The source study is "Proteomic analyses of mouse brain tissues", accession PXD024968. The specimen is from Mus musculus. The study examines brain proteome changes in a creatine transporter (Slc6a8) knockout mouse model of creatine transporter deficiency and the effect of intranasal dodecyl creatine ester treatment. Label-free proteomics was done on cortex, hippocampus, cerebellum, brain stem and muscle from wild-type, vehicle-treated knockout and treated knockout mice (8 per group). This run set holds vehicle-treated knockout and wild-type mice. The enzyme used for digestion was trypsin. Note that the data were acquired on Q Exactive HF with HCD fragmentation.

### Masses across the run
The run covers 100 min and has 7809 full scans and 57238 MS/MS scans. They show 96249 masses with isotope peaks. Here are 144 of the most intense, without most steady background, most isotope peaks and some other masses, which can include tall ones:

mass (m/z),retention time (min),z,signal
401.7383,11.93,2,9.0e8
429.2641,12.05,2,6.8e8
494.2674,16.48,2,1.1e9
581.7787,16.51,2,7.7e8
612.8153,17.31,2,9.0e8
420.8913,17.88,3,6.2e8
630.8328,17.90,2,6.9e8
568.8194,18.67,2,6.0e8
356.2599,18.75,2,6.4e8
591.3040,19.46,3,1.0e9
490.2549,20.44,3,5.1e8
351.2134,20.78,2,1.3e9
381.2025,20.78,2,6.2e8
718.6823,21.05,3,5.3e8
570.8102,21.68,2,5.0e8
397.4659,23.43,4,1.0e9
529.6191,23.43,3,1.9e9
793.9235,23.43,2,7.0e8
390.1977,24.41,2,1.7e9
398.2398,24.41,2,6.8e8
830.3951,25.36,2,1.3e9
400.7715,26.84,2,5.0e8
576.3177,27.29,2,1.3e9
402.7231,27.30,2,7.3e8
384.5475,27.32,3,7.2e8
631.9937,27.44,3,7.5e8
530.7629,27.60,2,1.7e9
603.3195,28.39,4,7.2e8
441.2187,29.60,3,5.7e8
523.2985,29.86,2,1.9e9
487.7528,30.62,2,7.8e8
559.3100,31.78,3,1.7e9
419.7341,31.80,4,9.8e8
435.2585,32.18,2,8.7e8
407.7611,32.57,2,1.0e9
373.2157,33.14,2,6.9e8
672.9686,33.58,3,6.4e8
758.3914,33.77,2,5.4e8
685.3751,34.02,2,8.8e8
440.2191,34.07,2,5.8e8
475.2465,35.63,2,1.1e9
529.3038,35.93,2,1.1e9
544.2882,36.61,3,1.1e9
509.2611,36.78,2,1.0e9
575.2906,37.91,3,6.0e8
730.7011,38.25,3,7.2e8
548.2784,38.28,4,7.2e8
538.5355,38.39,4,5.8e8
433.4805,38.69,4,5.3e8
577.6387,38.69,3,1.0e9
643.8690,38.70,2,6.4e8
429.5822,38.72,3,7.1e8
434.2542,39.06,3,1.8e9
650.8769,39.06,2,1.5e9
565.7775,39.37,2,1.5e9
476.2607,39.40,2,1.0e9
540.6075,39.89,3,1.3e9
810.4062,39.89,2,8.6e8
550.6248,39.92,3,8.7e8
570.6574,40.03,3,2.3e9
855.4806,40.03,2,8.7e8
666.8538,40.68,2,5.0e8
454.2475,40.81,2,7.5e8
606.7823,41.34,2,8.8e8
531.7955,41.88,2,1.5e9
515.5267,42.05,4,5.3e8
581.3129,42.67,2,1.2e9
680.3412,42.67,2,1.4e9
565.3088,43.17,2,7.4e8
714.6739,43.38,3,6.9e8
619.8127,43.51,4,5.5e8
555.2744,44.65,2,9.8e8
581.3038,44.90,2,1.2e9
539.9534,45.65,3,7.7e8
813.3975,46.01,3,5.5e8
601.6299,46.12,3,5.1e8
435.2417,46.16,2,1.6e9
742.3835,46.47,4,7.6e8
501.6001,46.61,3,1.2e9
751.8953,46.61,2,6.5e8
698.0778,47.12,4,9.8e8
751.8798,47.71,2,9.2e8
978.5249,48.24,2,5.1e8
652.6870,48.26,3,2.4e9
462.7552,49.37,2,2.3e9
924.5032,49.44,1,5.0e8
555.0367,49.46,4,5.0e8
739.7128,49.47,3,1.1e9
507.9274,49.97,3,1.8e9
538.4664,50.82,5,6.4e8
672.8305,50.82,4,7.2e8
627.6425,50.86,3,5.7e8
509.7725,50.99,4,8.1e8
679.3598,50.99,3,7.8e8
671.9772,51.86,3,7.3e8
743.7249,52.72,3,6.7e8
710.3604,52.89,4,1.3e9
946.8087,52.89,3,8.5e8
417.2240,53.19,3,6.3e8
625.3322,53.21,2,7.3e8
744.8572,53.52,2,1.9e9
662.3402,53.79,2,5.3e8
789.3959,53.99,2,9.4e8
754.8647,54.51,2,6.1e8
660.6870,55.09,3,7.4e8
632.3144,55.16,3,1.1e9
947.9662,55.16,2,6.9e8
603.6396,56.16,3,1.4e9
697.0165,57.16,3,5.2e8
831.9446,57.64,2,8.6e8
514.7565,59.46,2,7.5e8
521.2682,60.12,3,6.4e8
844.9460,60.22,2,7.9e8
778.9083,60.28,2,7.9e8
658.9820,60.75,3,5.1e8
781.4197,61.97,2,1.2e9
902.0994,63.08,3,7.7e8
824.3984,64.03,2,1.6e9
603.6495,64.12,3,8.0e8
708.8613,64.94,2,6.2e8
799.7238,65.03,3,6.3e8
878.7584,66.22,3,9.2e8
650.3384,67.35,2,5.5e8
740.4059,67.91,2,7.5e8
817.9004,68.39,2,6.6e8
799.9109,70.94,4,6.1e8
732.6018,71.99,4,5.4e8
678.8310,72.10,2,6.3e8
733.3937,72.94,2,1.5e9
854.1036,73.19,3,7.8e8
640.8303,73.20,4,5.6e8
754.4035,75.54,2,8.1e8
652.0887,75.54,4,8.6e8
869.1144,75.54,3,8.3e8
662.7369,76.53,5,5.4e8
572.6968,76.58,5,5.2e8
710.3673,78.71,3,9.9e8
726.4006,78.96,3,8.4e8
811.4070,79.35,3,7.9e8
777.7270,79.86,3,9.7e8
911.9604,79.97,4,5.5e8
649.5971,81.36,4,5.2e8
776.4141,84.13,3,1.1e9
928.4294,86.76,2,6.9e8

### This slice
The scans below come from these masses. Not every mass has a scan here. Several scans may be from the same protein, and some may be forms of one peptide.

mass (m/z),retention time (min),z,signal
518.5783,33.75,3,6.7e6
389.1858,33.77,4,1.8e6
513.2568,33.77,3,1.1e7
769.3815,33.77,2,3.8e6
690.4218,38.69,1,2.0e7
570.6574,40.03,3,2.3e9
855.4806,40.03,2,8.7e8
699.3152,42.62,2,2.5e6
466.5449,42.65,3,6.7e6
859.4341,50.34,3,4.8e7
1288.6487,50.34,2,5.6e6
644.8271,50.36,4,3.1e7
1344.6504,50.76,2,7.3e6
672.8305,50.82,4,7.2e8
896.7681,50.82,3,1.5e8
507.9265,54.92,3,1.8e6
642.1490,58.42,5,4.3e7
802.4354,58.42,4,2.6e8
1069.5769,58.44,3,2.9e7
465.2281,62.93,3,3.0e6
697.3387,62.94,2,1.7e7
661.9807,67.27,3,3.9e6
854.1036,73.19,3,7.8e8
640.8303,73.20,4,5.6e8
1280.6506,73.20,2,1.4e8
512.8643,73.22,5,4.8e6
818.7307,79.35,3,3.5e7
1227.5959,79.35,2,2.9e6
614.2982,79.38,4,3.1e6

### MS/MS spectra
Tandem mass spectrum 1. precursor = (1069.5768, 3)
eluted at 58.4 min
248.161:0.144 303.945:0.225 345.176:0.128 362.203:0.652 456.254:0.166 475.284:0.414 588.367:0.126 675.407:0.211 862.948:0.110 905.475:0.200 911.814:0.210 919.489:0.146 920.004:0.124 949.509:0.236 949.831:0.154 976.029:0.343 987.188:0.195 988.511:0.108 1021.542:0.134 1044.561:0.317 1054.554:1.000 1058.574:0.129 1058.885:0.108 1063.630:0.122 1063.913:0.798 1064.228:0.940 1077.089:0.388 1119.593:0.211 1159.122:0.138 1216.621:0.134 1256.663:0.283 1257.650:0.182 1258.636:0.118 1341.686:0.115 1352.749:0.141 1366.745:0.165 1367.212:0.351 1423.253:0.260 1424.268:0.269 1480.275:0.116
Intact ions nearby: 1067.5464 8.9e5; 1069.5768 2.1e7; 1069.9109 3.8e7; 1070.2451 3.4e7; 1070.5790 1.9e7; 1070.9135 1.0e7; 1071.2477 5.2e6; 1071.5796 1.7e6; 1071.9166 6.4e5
Suggested sequence: RVAEQELLDASERVQLLHTQNTSLINTK
Estimated confidence: fairly high, 90%
Lower-ranked matches: none found
Source protein: Myosin-4 (Myh4, Q5SX39)
Assignments: y2 at 248.161; y3 at 362.203; y4 at 475.284; y5 at 588.367; y6 at 675.407; y10 at 1119.593; y11 at 1256.663; y19++ at 1077.089; b4 at 456.254; b9 at 1054.554; b12 at 1341.686; b15++ at 862.948; b16++ at 919.489; b17++ at 976.029; b18++ at 1044.561; b20++ at 1159.122; b24++ at 1366.745; b25++ at 1423.253; b26++ at 1480.275; y3-NH3 at 345.176; y24-H2O++ at 1367.212; b22-H2O++ at 1257.650; parent-NH3+++ at 1063.913

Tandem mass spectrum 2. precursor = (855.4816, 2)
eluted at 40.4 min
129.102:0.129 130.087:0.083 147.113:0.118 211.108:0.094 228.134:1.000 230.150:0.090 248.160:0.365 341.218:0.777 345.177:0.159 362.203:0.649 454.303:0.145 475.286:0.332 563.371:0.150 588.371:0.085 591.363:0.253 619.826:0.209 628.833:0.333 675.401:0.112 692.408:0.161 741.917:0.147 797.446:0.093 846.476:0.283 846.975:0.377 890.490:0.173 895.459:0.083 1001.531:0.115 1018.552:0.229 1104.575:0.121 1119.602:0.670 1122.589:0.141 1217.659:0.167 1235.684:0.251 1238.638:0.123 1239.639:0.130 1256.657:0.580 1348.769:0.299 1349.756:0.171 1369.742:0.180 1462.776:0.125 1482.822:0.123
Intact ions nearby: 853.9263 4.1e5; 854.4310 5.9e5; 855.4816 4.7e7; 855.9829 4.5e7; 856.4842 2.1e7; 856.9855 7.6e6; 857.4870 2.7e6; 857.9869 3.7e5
Compared with scan 1, the neutral mass is about 1496.76 Da lighter. Recurring here: that scan's y2, y3, y4, y5, y6, y10 and y11.
Suggested sequence: VQLLHTQNTSLINTK
Estimated confidence: high, 99%
Lower-ranked matches: none found
Source protein: Myosin-4 (Myh4, Q5SX39) (or a close relative)
Assignments: y1 at 147.113; y2 at 248.160; y3 at 362.203; y4 at 475.286; y5 at 588.371; y6 at 675.401; y8 at 890.490; y9 at 1018.552; y10 at 1119.602; y11 at 1256.657; y11++ at 628.833; y12 at 1369.742; y13 at 1482.822; y13++ at 741.917; b2 at 228.134; b3 at 341.218; b4 at 454.303; b5 at 591.363; b6 at 692.408; b10 at 1122.589; b11 at 1235.684; b12 at 1348.769; y1-H2O at 129.102; y1-NH3 at 130.087; y2-H2O at 230.150; y3-NH3 at 345.177; y9-NH3 at 1001.531; y11-H2O at 1238.638; y11-NH3 at 1239.639; y11-H2O++ at 619.826; b2-NH3 at 211.108; b10-H2O at 1104.575; b11-H2O at 1217.659; parent-H2O++ at 846.476; parent-NH3++ at 846.975

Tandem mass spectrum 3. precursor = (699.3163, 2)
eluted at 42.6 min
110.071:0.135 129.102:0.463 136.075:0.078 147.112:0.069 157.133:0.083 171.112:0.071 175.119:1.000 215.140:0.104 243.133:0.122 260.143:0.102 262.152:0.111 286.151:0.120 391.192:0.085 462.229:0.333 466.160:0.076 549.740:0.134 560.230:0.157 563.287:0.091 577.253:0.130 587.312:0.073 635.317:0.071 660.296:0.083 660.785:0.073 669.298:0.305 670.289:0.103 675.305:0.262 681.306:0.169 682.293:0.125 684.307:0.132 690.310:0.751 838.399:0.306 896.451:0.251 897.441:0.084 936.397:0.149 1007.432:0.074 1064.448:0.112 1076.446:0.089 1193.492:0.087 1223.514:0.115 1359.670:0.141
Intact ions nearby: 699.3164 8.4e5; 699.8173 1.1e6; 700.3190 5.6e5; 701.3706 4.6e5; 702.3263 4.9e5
Suggested sequence: VAEQELLDASER with a calcium ion in place of two protons (+37.947 Da); the site is not settled
Estimated confidence: fairly high, 90%
Lower-ranked matches: none found
Source protein: Myosin-4 (Myh4, Q5SX39)
Assignments: y1 at 175.119; y3 at 391.192; y4 at 462.229; y5 at 577.253; b2 at 171.112; b4 at 466.160; b8 at 936.397; b9 at 1007.432; b11 at 1223.514; y2-H2O at 286.151; y5-NH3 at 560.230; b10-H2O at 1076.446; parent-H2O++ at 690.310; internal EL-CO at 215.140; internal EL at 243.133

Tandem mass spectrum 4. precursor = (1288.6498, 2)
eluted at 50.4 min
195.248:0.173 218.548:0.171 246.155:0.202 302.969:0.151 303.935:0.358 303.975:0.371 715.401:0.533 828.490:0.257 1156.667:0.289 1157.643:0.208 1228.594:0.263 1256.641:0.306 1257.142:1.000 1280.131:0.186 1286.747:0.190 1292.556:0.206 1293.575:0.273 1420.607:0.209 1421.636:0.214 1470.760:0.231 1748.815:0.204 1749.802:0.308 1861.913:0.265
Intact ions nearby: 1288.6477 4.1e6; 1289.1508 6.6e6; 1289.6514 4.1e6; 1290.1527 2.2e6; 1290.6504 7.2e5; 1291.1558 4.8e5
Suggested sequence: KKLETDISQIQGEM(+15.99)EDIVQEAR
Estimated confidence: fairly high, 90%
Lower-ranked matches: none found
Source protein: Myosin-4 (Myh4, Q5SX39) (or a close relative)
Assignments: y2 at 246.155; y11 at 1292.556; y15 at 1748.815; b6 at 715.401; b7 at 828.490; b10 at 1156.667; b13 at 1470.760; b16 at 1861.913; parent-NH3++ at 1280.131

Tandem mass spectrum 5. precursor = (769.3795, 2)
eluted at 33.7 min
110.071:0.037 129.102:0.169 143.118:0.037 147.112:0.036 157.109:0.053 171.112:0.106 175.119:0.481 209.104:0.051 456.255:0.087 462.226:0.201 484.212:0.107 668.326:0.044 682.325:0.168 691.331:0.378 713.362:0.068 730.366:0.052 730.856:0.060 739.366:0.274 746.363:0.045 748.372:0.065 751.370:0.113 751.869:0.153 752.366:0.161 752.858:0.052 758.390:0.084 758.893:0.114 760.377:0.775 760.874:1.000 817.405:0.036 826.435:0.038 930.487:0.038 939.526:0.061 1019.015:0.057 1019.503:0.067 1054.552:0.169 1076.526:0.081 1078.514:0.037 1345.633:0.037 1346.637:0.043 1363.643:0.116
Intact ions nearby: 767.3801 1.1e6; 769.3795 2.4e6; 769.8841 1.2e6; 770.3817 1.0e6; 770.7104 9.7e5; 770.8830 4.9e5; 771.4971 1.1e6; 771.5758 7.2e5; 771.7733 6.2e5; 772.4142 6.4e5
Against scan 3, the neutral mass is about 140.13 Da heavier. Shared peaks include scan 3's y1 and y4. Shifted by that mass: that scan's b8 to 1076.526 (b9 here), b11 to 1363.643 (b12 here).
Suggested sequence: RVAEQELLDASER and a sodium ion in place of a proton (+21.982 Da), position not fixed by the fragments
Estimated confidence: fairly high, 90%
Lower-ranked matches: none found
Source protein: Myosin-4 (Myh4, Q5SX39)
Assignments: y1 at 175.119; y4 at 462.226; y12++ at 691.331; b4 at 456.255; b6 at 713.362; b7 at 826.435; b8 at 939.526; b9 at 1076.526; b12 at 1363.643; b12++ at 682.325; y1-H2O at 157.109; b12-H2O at 1345.633; parent-H2O++ at 760.377; parent-NH3++ at 760.874; internal VA-CO at 143.118; internal VA at 171.112; b12-H2O iso1 at 1346.637

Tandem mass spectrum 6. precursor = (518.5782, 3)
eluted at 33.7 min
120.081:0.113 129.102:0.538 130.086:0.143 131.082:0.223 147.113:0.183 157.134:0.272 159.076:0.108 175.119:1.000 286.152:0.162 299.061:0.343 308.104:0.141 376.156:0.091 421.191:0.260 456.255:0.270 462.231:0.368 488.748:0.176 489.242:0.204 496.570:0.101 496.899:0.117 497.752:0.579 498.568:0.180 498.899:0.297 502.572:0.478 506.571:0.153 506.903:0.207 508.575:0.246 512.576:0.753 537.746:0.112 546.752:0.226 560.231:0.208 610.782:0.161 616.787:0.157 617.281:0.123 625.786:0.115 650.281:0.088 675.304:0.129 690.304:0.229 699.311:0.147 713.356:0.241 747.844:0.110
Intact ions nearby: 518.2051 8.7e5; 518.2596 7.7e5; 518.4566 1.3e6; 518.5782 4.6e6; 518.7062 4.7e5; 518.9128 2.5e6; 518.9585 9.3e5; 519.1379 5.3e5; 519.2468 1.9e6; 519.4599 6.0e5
Against scan 5, this peptide measures about 15.97 Da heavier. Recurring here: that scan's b4, b6, y1 and y4. Shifted by that mass, divided by the ion's charge: scan 5's b12++ to 690.304, y12++ to 699.311.
Suggested sequence: RVAEQELLDASER and a calcium ion in place of two protons (+37.947 Da), position not fixed by the fragments
Estimated confidence: fairly high, 90%
Lower-ranked matches: none found
Source protein: Myosin-4 (Myh4, Q5SX39)
Assignments: y1 at 175.119; y4 at 462.231; y5++ at 308.104; y7++ at 421.191; y12++ at 699.311; b4 at 456.255; b6 at 713.356; b9++ at 546.752; b11++ at 625.786; b12++ at 690.304; y2-H2O at 286.152; b2-NH3++ at 120.081; b9-H2O++ at 537.746; b11-H2O++ at 616.787; b11-NH3++ at 617.281; parent-H2O+++ at 512.576; internal AS-CO at 131.082; internal AS at 159.076

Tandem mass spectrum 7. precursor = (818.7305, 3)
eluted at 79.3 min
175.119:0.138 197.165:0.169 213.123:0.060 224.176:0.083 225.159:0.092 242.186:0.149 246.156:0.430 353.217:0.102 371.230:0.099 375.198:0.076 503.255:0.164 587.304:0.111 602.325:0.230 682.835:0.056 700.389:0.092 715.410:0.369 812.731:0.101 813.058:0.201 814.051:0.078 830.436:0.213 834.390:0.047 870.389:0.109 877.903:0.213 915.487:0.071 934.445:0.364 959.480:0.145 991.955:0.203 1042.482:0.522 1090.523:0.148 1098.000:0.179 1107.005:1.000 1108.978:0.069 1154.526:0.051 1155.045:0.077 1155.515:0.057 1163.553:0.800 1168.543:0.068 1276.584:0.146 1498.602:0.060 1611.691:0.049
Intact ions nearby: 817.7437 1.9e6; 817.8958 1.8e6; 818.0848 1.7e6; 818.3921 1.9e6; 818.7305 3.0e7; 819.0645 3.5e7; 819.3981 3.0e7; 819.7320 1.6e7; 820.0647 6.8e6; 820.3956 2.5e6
Suggested sequence: KLETDISQIQGEMEDIVQEAR plus a sodium ion in place of a proton (+21.982 Da), site not determined
Estimated confidence: fairly high, 90%
Lower-ranked matches: none found
Source protein: Myosin-4 (Myh4, Q5SX39) (or a close relative)
Assignments: y1 at 175.119; y2 at 246.156; y3 at 375.198; y4 at 503.255; y5 at 602.325; y6 at 715.410; y7 at 830.436; y8 at 959.480; y9 at 1090.523; y14++ at 834.390; y15++ at 877.903; y16++ at 934.445; y17++ at 991.955; y18++ at 1042.482; y19++ at 1107.005; y20++ at 1163.553; b2 at 242.186; b3 at 371.230; b5 at 587.304; b6 at 700.389; b8 at 915.487; b12++ at 682.835; b15++ at 870.389; y19-H2O++ at 1098.000; b2-H2O at 224.176; b2-NH3 at 225.159; b3-H2O at 353.217; parent-H2O+++ at 812.731; parent-NH3+++ at 813.058

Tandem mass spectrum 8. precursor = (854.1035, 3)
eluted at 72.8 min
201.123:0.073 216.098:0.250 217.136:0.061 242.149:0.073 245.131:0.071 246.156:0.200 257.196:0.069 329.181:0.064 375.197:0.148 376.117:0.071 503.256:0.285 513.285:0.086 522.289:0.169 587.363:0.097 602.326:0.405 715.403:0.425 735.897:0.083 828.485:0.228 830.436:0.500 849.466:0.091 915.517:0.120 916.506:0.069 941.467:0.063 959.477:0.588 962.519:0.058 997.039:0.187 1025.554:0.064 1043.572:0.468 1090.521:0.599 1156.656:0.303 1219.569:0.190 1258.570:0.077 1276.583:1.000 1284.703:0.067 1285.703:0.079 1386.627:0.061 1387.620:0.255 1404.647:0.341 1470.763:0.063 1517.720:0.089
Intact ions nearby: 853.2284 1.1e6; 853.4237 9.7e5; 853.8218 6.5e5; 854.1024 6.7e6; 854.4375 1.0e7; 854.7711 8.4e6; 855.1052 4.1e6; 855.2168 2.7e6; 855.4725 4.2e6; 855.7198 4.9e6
Against scan 4, the neutral mass is about 16.00 Da lighter. The peaks in common include that scan's b6, b7, b10, b13 and y2. Moved by the same mass: scan 4's y11 to 1276.583.
Suggested sequence: KKLETDISQIQGEMEDIVQEAR
Estimated confidence: high, 99%
Lower-ranked matches: none found
Source protein: Myosin-4 (Myh4, Q5SX39) (or a close relative)
Assignments: y2 at 246.156; y3 at 375.197; y4 at 503.256; y5 at 602.326; y7 at 830.436; y8 at 959.477; y9 at 1090.521; y10 at 1219.569; y11 at 1276.583; y12 at 1404.647; y13 at 1517.720; b2 at 257.196; b6 at 715.403; b7 at 828.485; b8 at 915.517; b9 at 1043.572; b9++ at 522.289; b10 at 1156.656; b11 at 1284.703; b13 at 1470.763; b13++ at 735.897; y8-H2O at 941.467; y11-H2O at 1258.570; y12-H2O at 1386.627; y12-NH3 at 1387.620; b9-H2O at 1025.554; b9-H2O++ at 513.285; internal IS at 201.123; internal SQ at 216.098; internal QI at 242.149; internal ISQ at 329.181; internal MED at 376.117; b11 iso1 at 1285.703

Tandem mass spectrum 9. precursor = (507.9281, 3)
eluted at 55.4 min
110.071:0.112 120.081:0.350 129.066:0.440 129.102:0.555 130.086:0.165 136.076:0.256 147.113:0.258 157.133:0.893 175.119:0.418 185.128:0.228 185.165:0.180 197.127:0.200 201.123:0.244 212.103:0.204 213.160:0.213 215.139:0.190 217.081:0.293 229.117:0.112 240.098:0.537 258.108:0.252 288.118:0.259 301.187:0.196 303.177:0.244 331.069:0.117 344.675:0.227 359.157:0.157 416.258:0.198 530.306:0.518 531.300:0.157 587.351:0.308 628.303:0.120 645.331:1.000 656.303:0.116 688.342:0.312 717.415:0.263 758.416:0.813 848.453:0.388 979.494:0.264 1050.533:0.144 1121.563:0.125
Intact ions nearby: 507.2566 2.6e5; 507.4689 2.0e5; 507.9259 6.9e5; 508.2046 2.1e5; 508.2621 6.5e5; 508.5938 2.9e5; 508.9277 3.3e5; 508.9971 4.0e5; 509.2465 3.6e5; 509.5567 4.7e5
Suggested sequence: AITDAAMMAEELKK
Estimated confidence: high, 99%
Lower-ranked matches: none found
Source protein: Myosin-4 (Myh4, Q5SX39) (or a close relative)
Assignments: y1 at 147.113; y6 at 717.415; y7 at 848.453; y8 at 979.494; y9 at 1050.533; y10 at 1121.563; b2 at 185.128; y1-H2O at 129.102; y1-NH3 at 130.086; b7-H2O at 656.303; a2 at 157.133; internal DAA at 258.108; internal TDA at 288.118; internal TDAA at 359.157

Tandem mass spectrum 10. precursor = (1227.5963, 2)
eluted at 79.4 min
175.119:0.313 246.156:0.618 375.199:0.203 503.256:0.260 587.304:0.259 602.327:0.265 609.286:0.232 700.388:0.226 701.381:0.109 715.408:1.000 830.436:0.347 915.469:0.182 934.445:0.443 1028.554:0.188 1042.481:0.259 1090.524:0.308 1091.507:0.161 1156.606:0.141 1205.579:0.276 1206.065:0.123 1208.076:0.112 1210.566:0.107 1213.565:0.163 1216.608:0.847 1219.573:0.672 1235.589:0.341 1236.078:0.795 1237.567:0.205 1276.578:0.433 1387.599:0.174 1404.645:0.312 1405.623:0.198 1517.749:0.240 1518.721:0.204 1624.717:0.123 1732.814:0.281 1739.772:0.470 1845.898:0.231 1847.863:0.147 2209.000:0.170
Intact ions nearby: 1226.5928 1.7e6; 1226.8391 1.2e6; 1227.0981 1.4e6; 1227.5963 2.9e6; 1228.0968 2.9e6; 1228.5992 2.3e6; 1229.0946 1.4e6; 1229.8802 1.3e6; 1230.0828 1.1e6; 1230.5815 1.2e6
Same neutral mass as scan 7, at another charge and at about the same time. A modification may sit on another residue here, which would move the fragments between the two sites. Recurring here: scan 7's y2, y3, y4, y5, y6, y7, y9 and y18++.
Suggested sequence: KLETDISQIQGEMEDIVQEAR + a sodium ion in place of a proton (+21.982 Da) (site open)
Estimated confidence: fairly high, 90%
Lower-ranked matches: none found
Source protein: Myosin-4 (Myh4, Q5SX39) (or a close relative)
Assignments: y1 at 175.119; y2 at 246.156; y3 at 375.199; y4 at 503.256; y5 at 602.327; y6 at 715.408; y7 at 830.436; y9 at 1090.524; y10 at 1219.573; y11 at 1276.578; y12 at 1404.645; y15 at 1732.814; y16 at 1845.898; y18++ at 1042.481; b5 at 609.286; b15 at 1739.772

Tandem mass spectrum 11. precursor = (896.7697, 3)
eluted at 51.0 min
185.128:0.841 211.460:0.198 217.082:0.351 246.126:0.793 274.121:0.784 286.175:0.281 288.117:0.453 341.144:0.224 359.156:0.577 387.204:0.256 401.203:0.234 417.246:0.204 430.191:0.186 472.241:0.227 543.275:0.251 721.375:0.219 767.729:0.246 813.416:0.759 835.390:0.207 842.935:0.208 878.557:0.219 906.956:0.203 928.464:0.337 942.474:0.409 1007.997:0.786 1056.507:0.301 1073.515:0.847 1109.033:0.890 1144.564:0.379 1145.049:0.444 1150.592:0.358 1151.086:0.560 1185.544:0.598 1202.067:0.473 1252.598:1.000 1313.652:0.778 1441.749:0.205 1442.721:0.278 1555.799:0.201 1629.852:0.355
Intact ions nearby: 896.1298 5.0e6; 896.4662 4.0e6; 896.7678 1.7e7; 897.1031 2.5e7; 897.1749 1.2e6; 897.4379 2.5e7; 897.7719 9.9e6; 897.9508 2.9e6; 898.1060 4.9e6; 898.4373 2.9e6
Suggested sequence: AITDAAMMAEELKKEQDTSAHLER
Estimated confidence: high, 99%
Lower-ranked matches: none found
Source protein: Myosin-4 (Myh4, Q5SX39) (or a close relative)
Assignments: y3 at 417.246; y7 at 813.416; y9 at 1056.507; y10 at 1185.544; y11 at 1313.652; y12 at 1441.749; y12++ at 721.375; y15++ at 906.956; y16++ at 942.474; y17++ at 1007.997; y18++ at 1073.515; y19++ at 1109.033; y20++ at 1144.564; y21++ at 1202.067; y22++ at 1252.598; b2 at 185.128; b3 at 286.175; b4 at 401.203; b5 at 472.241; b6 at 543.275; internal TD at 217.082; internal AAM at 274.121; internal TDA at 288.117; internal TDAA at 359.156

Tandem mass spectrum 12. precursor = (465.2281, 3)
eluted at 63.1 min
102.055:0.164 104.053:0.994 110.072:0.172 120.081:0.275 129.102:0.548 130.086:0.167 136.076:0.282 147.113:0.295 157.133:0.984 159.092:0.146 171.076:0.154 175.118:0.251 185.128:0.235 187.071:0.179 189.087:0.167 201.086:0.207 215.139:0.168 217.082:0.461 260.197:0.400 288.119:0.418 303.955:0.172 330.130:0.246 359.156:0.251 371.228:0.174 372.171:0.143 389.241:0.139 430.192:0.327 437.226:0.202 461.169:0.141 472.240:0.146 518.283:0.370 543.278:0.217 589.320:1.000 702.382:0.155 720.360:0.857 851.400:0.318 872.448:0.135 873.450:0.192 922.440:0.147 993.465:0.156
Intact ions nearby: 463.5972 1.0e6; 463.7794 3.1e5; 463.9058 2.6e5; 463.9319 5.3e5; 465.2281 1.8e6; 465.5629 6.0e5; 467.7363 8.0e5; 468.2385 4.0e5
Relative to scan 9, the neutral mass is about 128.10 Da lighter. The peaks in common include scan 9's b2 and y1. Moved by the same mass: scan 9's y6 to 589.320 (y5 here), y7 to 720.360 (y6 here), y8 to 851.400 (y7 here), y9 to 922.440 (y8 here).
Suggested sequence: AITDAAMMAEELK
Estimated confidence: high, 99%
Lower-ranked matches: none found
Source protein: Myosin-4 (Myh4, Q5SX39) (or a close relative)
Assignments: y1 at 147.113; y2 at 260.197; y3 at 389.241; y4 at 518.283; y5 at 589.320; y6 at 720.360; y7 at 851.400; y8 at 922.440; b2 at 185.128; b5 at 472.240; b6 at 543.278; y1-H2O at 129.102; y1-NH3 at 130.086; y3-H2O at 371.228; a2 at 157.133; internal DA at 187.071; internal TD-CO at 189.087; internal AE at 201.086; internal IT at 215.139; internal TD at 217.082; internal TDA at 288.119; internal AEE at 330.130; internal TDAA at 359.156; internal MAEE at 461.169; imm. E at 102.055; imm. M at 104.053

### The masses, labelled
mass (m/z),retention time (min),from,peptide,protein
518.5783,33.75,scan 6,"RVAEQELLDASER and a calcium ion in place of two protons (+37.947 Da), position not fixed by the fragments",Myh4
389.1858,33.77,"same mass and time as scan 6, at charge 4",RVAEQELLDASER with a calcium ion in place of two protons (+37.947 Da); the site is not settled,Myh4
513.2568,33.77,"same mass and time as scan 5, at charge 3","RVAEQELLDASER and a sodium ion in place of a proton (+21.982 Da), position not fixed by the fragments",Myh4
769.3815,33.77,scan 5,RVAEQELLDASER with a sodium ion in place of a proton (+21.982 Da) (unlocalised),Myh4
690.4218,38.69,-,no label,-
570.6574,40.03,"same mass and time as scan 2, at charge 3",VQLLHTQNTSLINTK,Myh4 (or a close relative)
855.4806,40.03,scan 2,VQLLHTQNTSLINTK,Myh4 (or a close relative)
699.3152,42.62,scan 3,"VAEQELLDASER, carrying a calcium ion in place of two protons (+37.947 Da) at an undetermined site",Myh4
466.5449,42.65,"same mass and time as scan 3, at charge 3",VAEQELLDASER with a calcium ion in place of two protons (+37.947 Da) (unlocalised),Myh4
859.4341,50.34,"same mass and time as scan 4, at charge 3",KKLETDISQIQGEM(+15.99)EDIVQEAR,Myh4 (or a close relative)
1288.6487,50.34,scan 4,KKLETDISQIQGEM(+15.99)EDIVQEAR,Myh4 (or a close relative)
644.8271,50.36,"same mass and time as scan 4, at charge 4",KKLETDISQIQGEM(+15.99)EDIVQEAR,Myh4 (or a close relative)
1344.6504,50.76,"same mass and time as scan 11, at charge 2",AITDAAMMAEELKKEQDTSAHLER,Myh4 (or a close relative)
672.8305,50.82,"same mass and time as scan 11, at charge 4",AITDAAMMAEELKKEQDTSAHLER,Myh4 (or a close relative)
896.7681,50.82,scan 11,AITDAAMMAEELKKEQDTSAHLER,Myh4 (or a close relative)
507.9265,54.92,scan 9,AITDAAMMAEELKK,Myh4 (or a close relative)
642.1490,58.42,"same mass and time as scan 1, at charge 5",RVAEQELLDASERVQLLHTQNTSLINTK,Myh4
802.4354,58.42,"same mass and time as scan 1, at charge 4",RVAEQELLDASERVQLLHTQNTSLINTK,Myh4
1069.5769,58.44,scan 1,RVAEQELLDASERVQLLHTQNTSLINTK,Myh4
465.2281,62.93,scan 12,AITDAAMMAEELK,Myh4 (or a close relative)
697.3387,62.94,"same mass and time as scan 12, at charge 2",AITDAAMMAEELK,Myh4 (or a close relative)
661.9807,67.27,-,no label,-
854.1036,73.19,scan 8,KKLETDISQIQGEMEDIVQEAR,Myh4 (or a close relative)
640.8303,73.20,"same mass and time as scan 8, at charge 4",KKLETDISQIQGEMEDIVQEAR,Myh4 (or a close relative)
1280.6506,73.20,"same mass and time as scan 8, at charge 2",KKLETDISQIQGEMEDIVQEAR,Myh4 (or a close relative)
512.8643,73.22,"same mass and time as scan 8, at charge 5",KKLETDISQIQGEMEDIVQEAR,Myh4 (or a close relative)
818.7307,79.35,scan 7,KLETDISQIQGEMEDIVQEAR with a sodium ion in place of a proton (+21.982 Da); the site is not settled,Myh4 (or a close relative)
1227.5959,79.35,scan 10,"KLETDISQIQGEMEDIVQEAR, carrying a sodium ion in place of a proton (+21.982 Da) at an undetermined site",Myh4 (or a close relative)
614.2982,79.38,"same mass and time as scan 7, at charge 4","KLETDISQIQGEMEDIVQEAR and a sodium ion in place of a proton (+21.982 Da), position not fixed by the fragments",Myh4 (or a close relative)

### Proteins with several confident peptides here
- Scans 1, 2, 3, 4, 5, 6, 7, 8, 9, 10, 11 and 12: 9 peptides of Myosin-4 (Myh4, Q5SX39). These scans cover residues 1704-1753 and 1762-1785 of its 1939 residues. 6 of the peptides could also come from a close relative.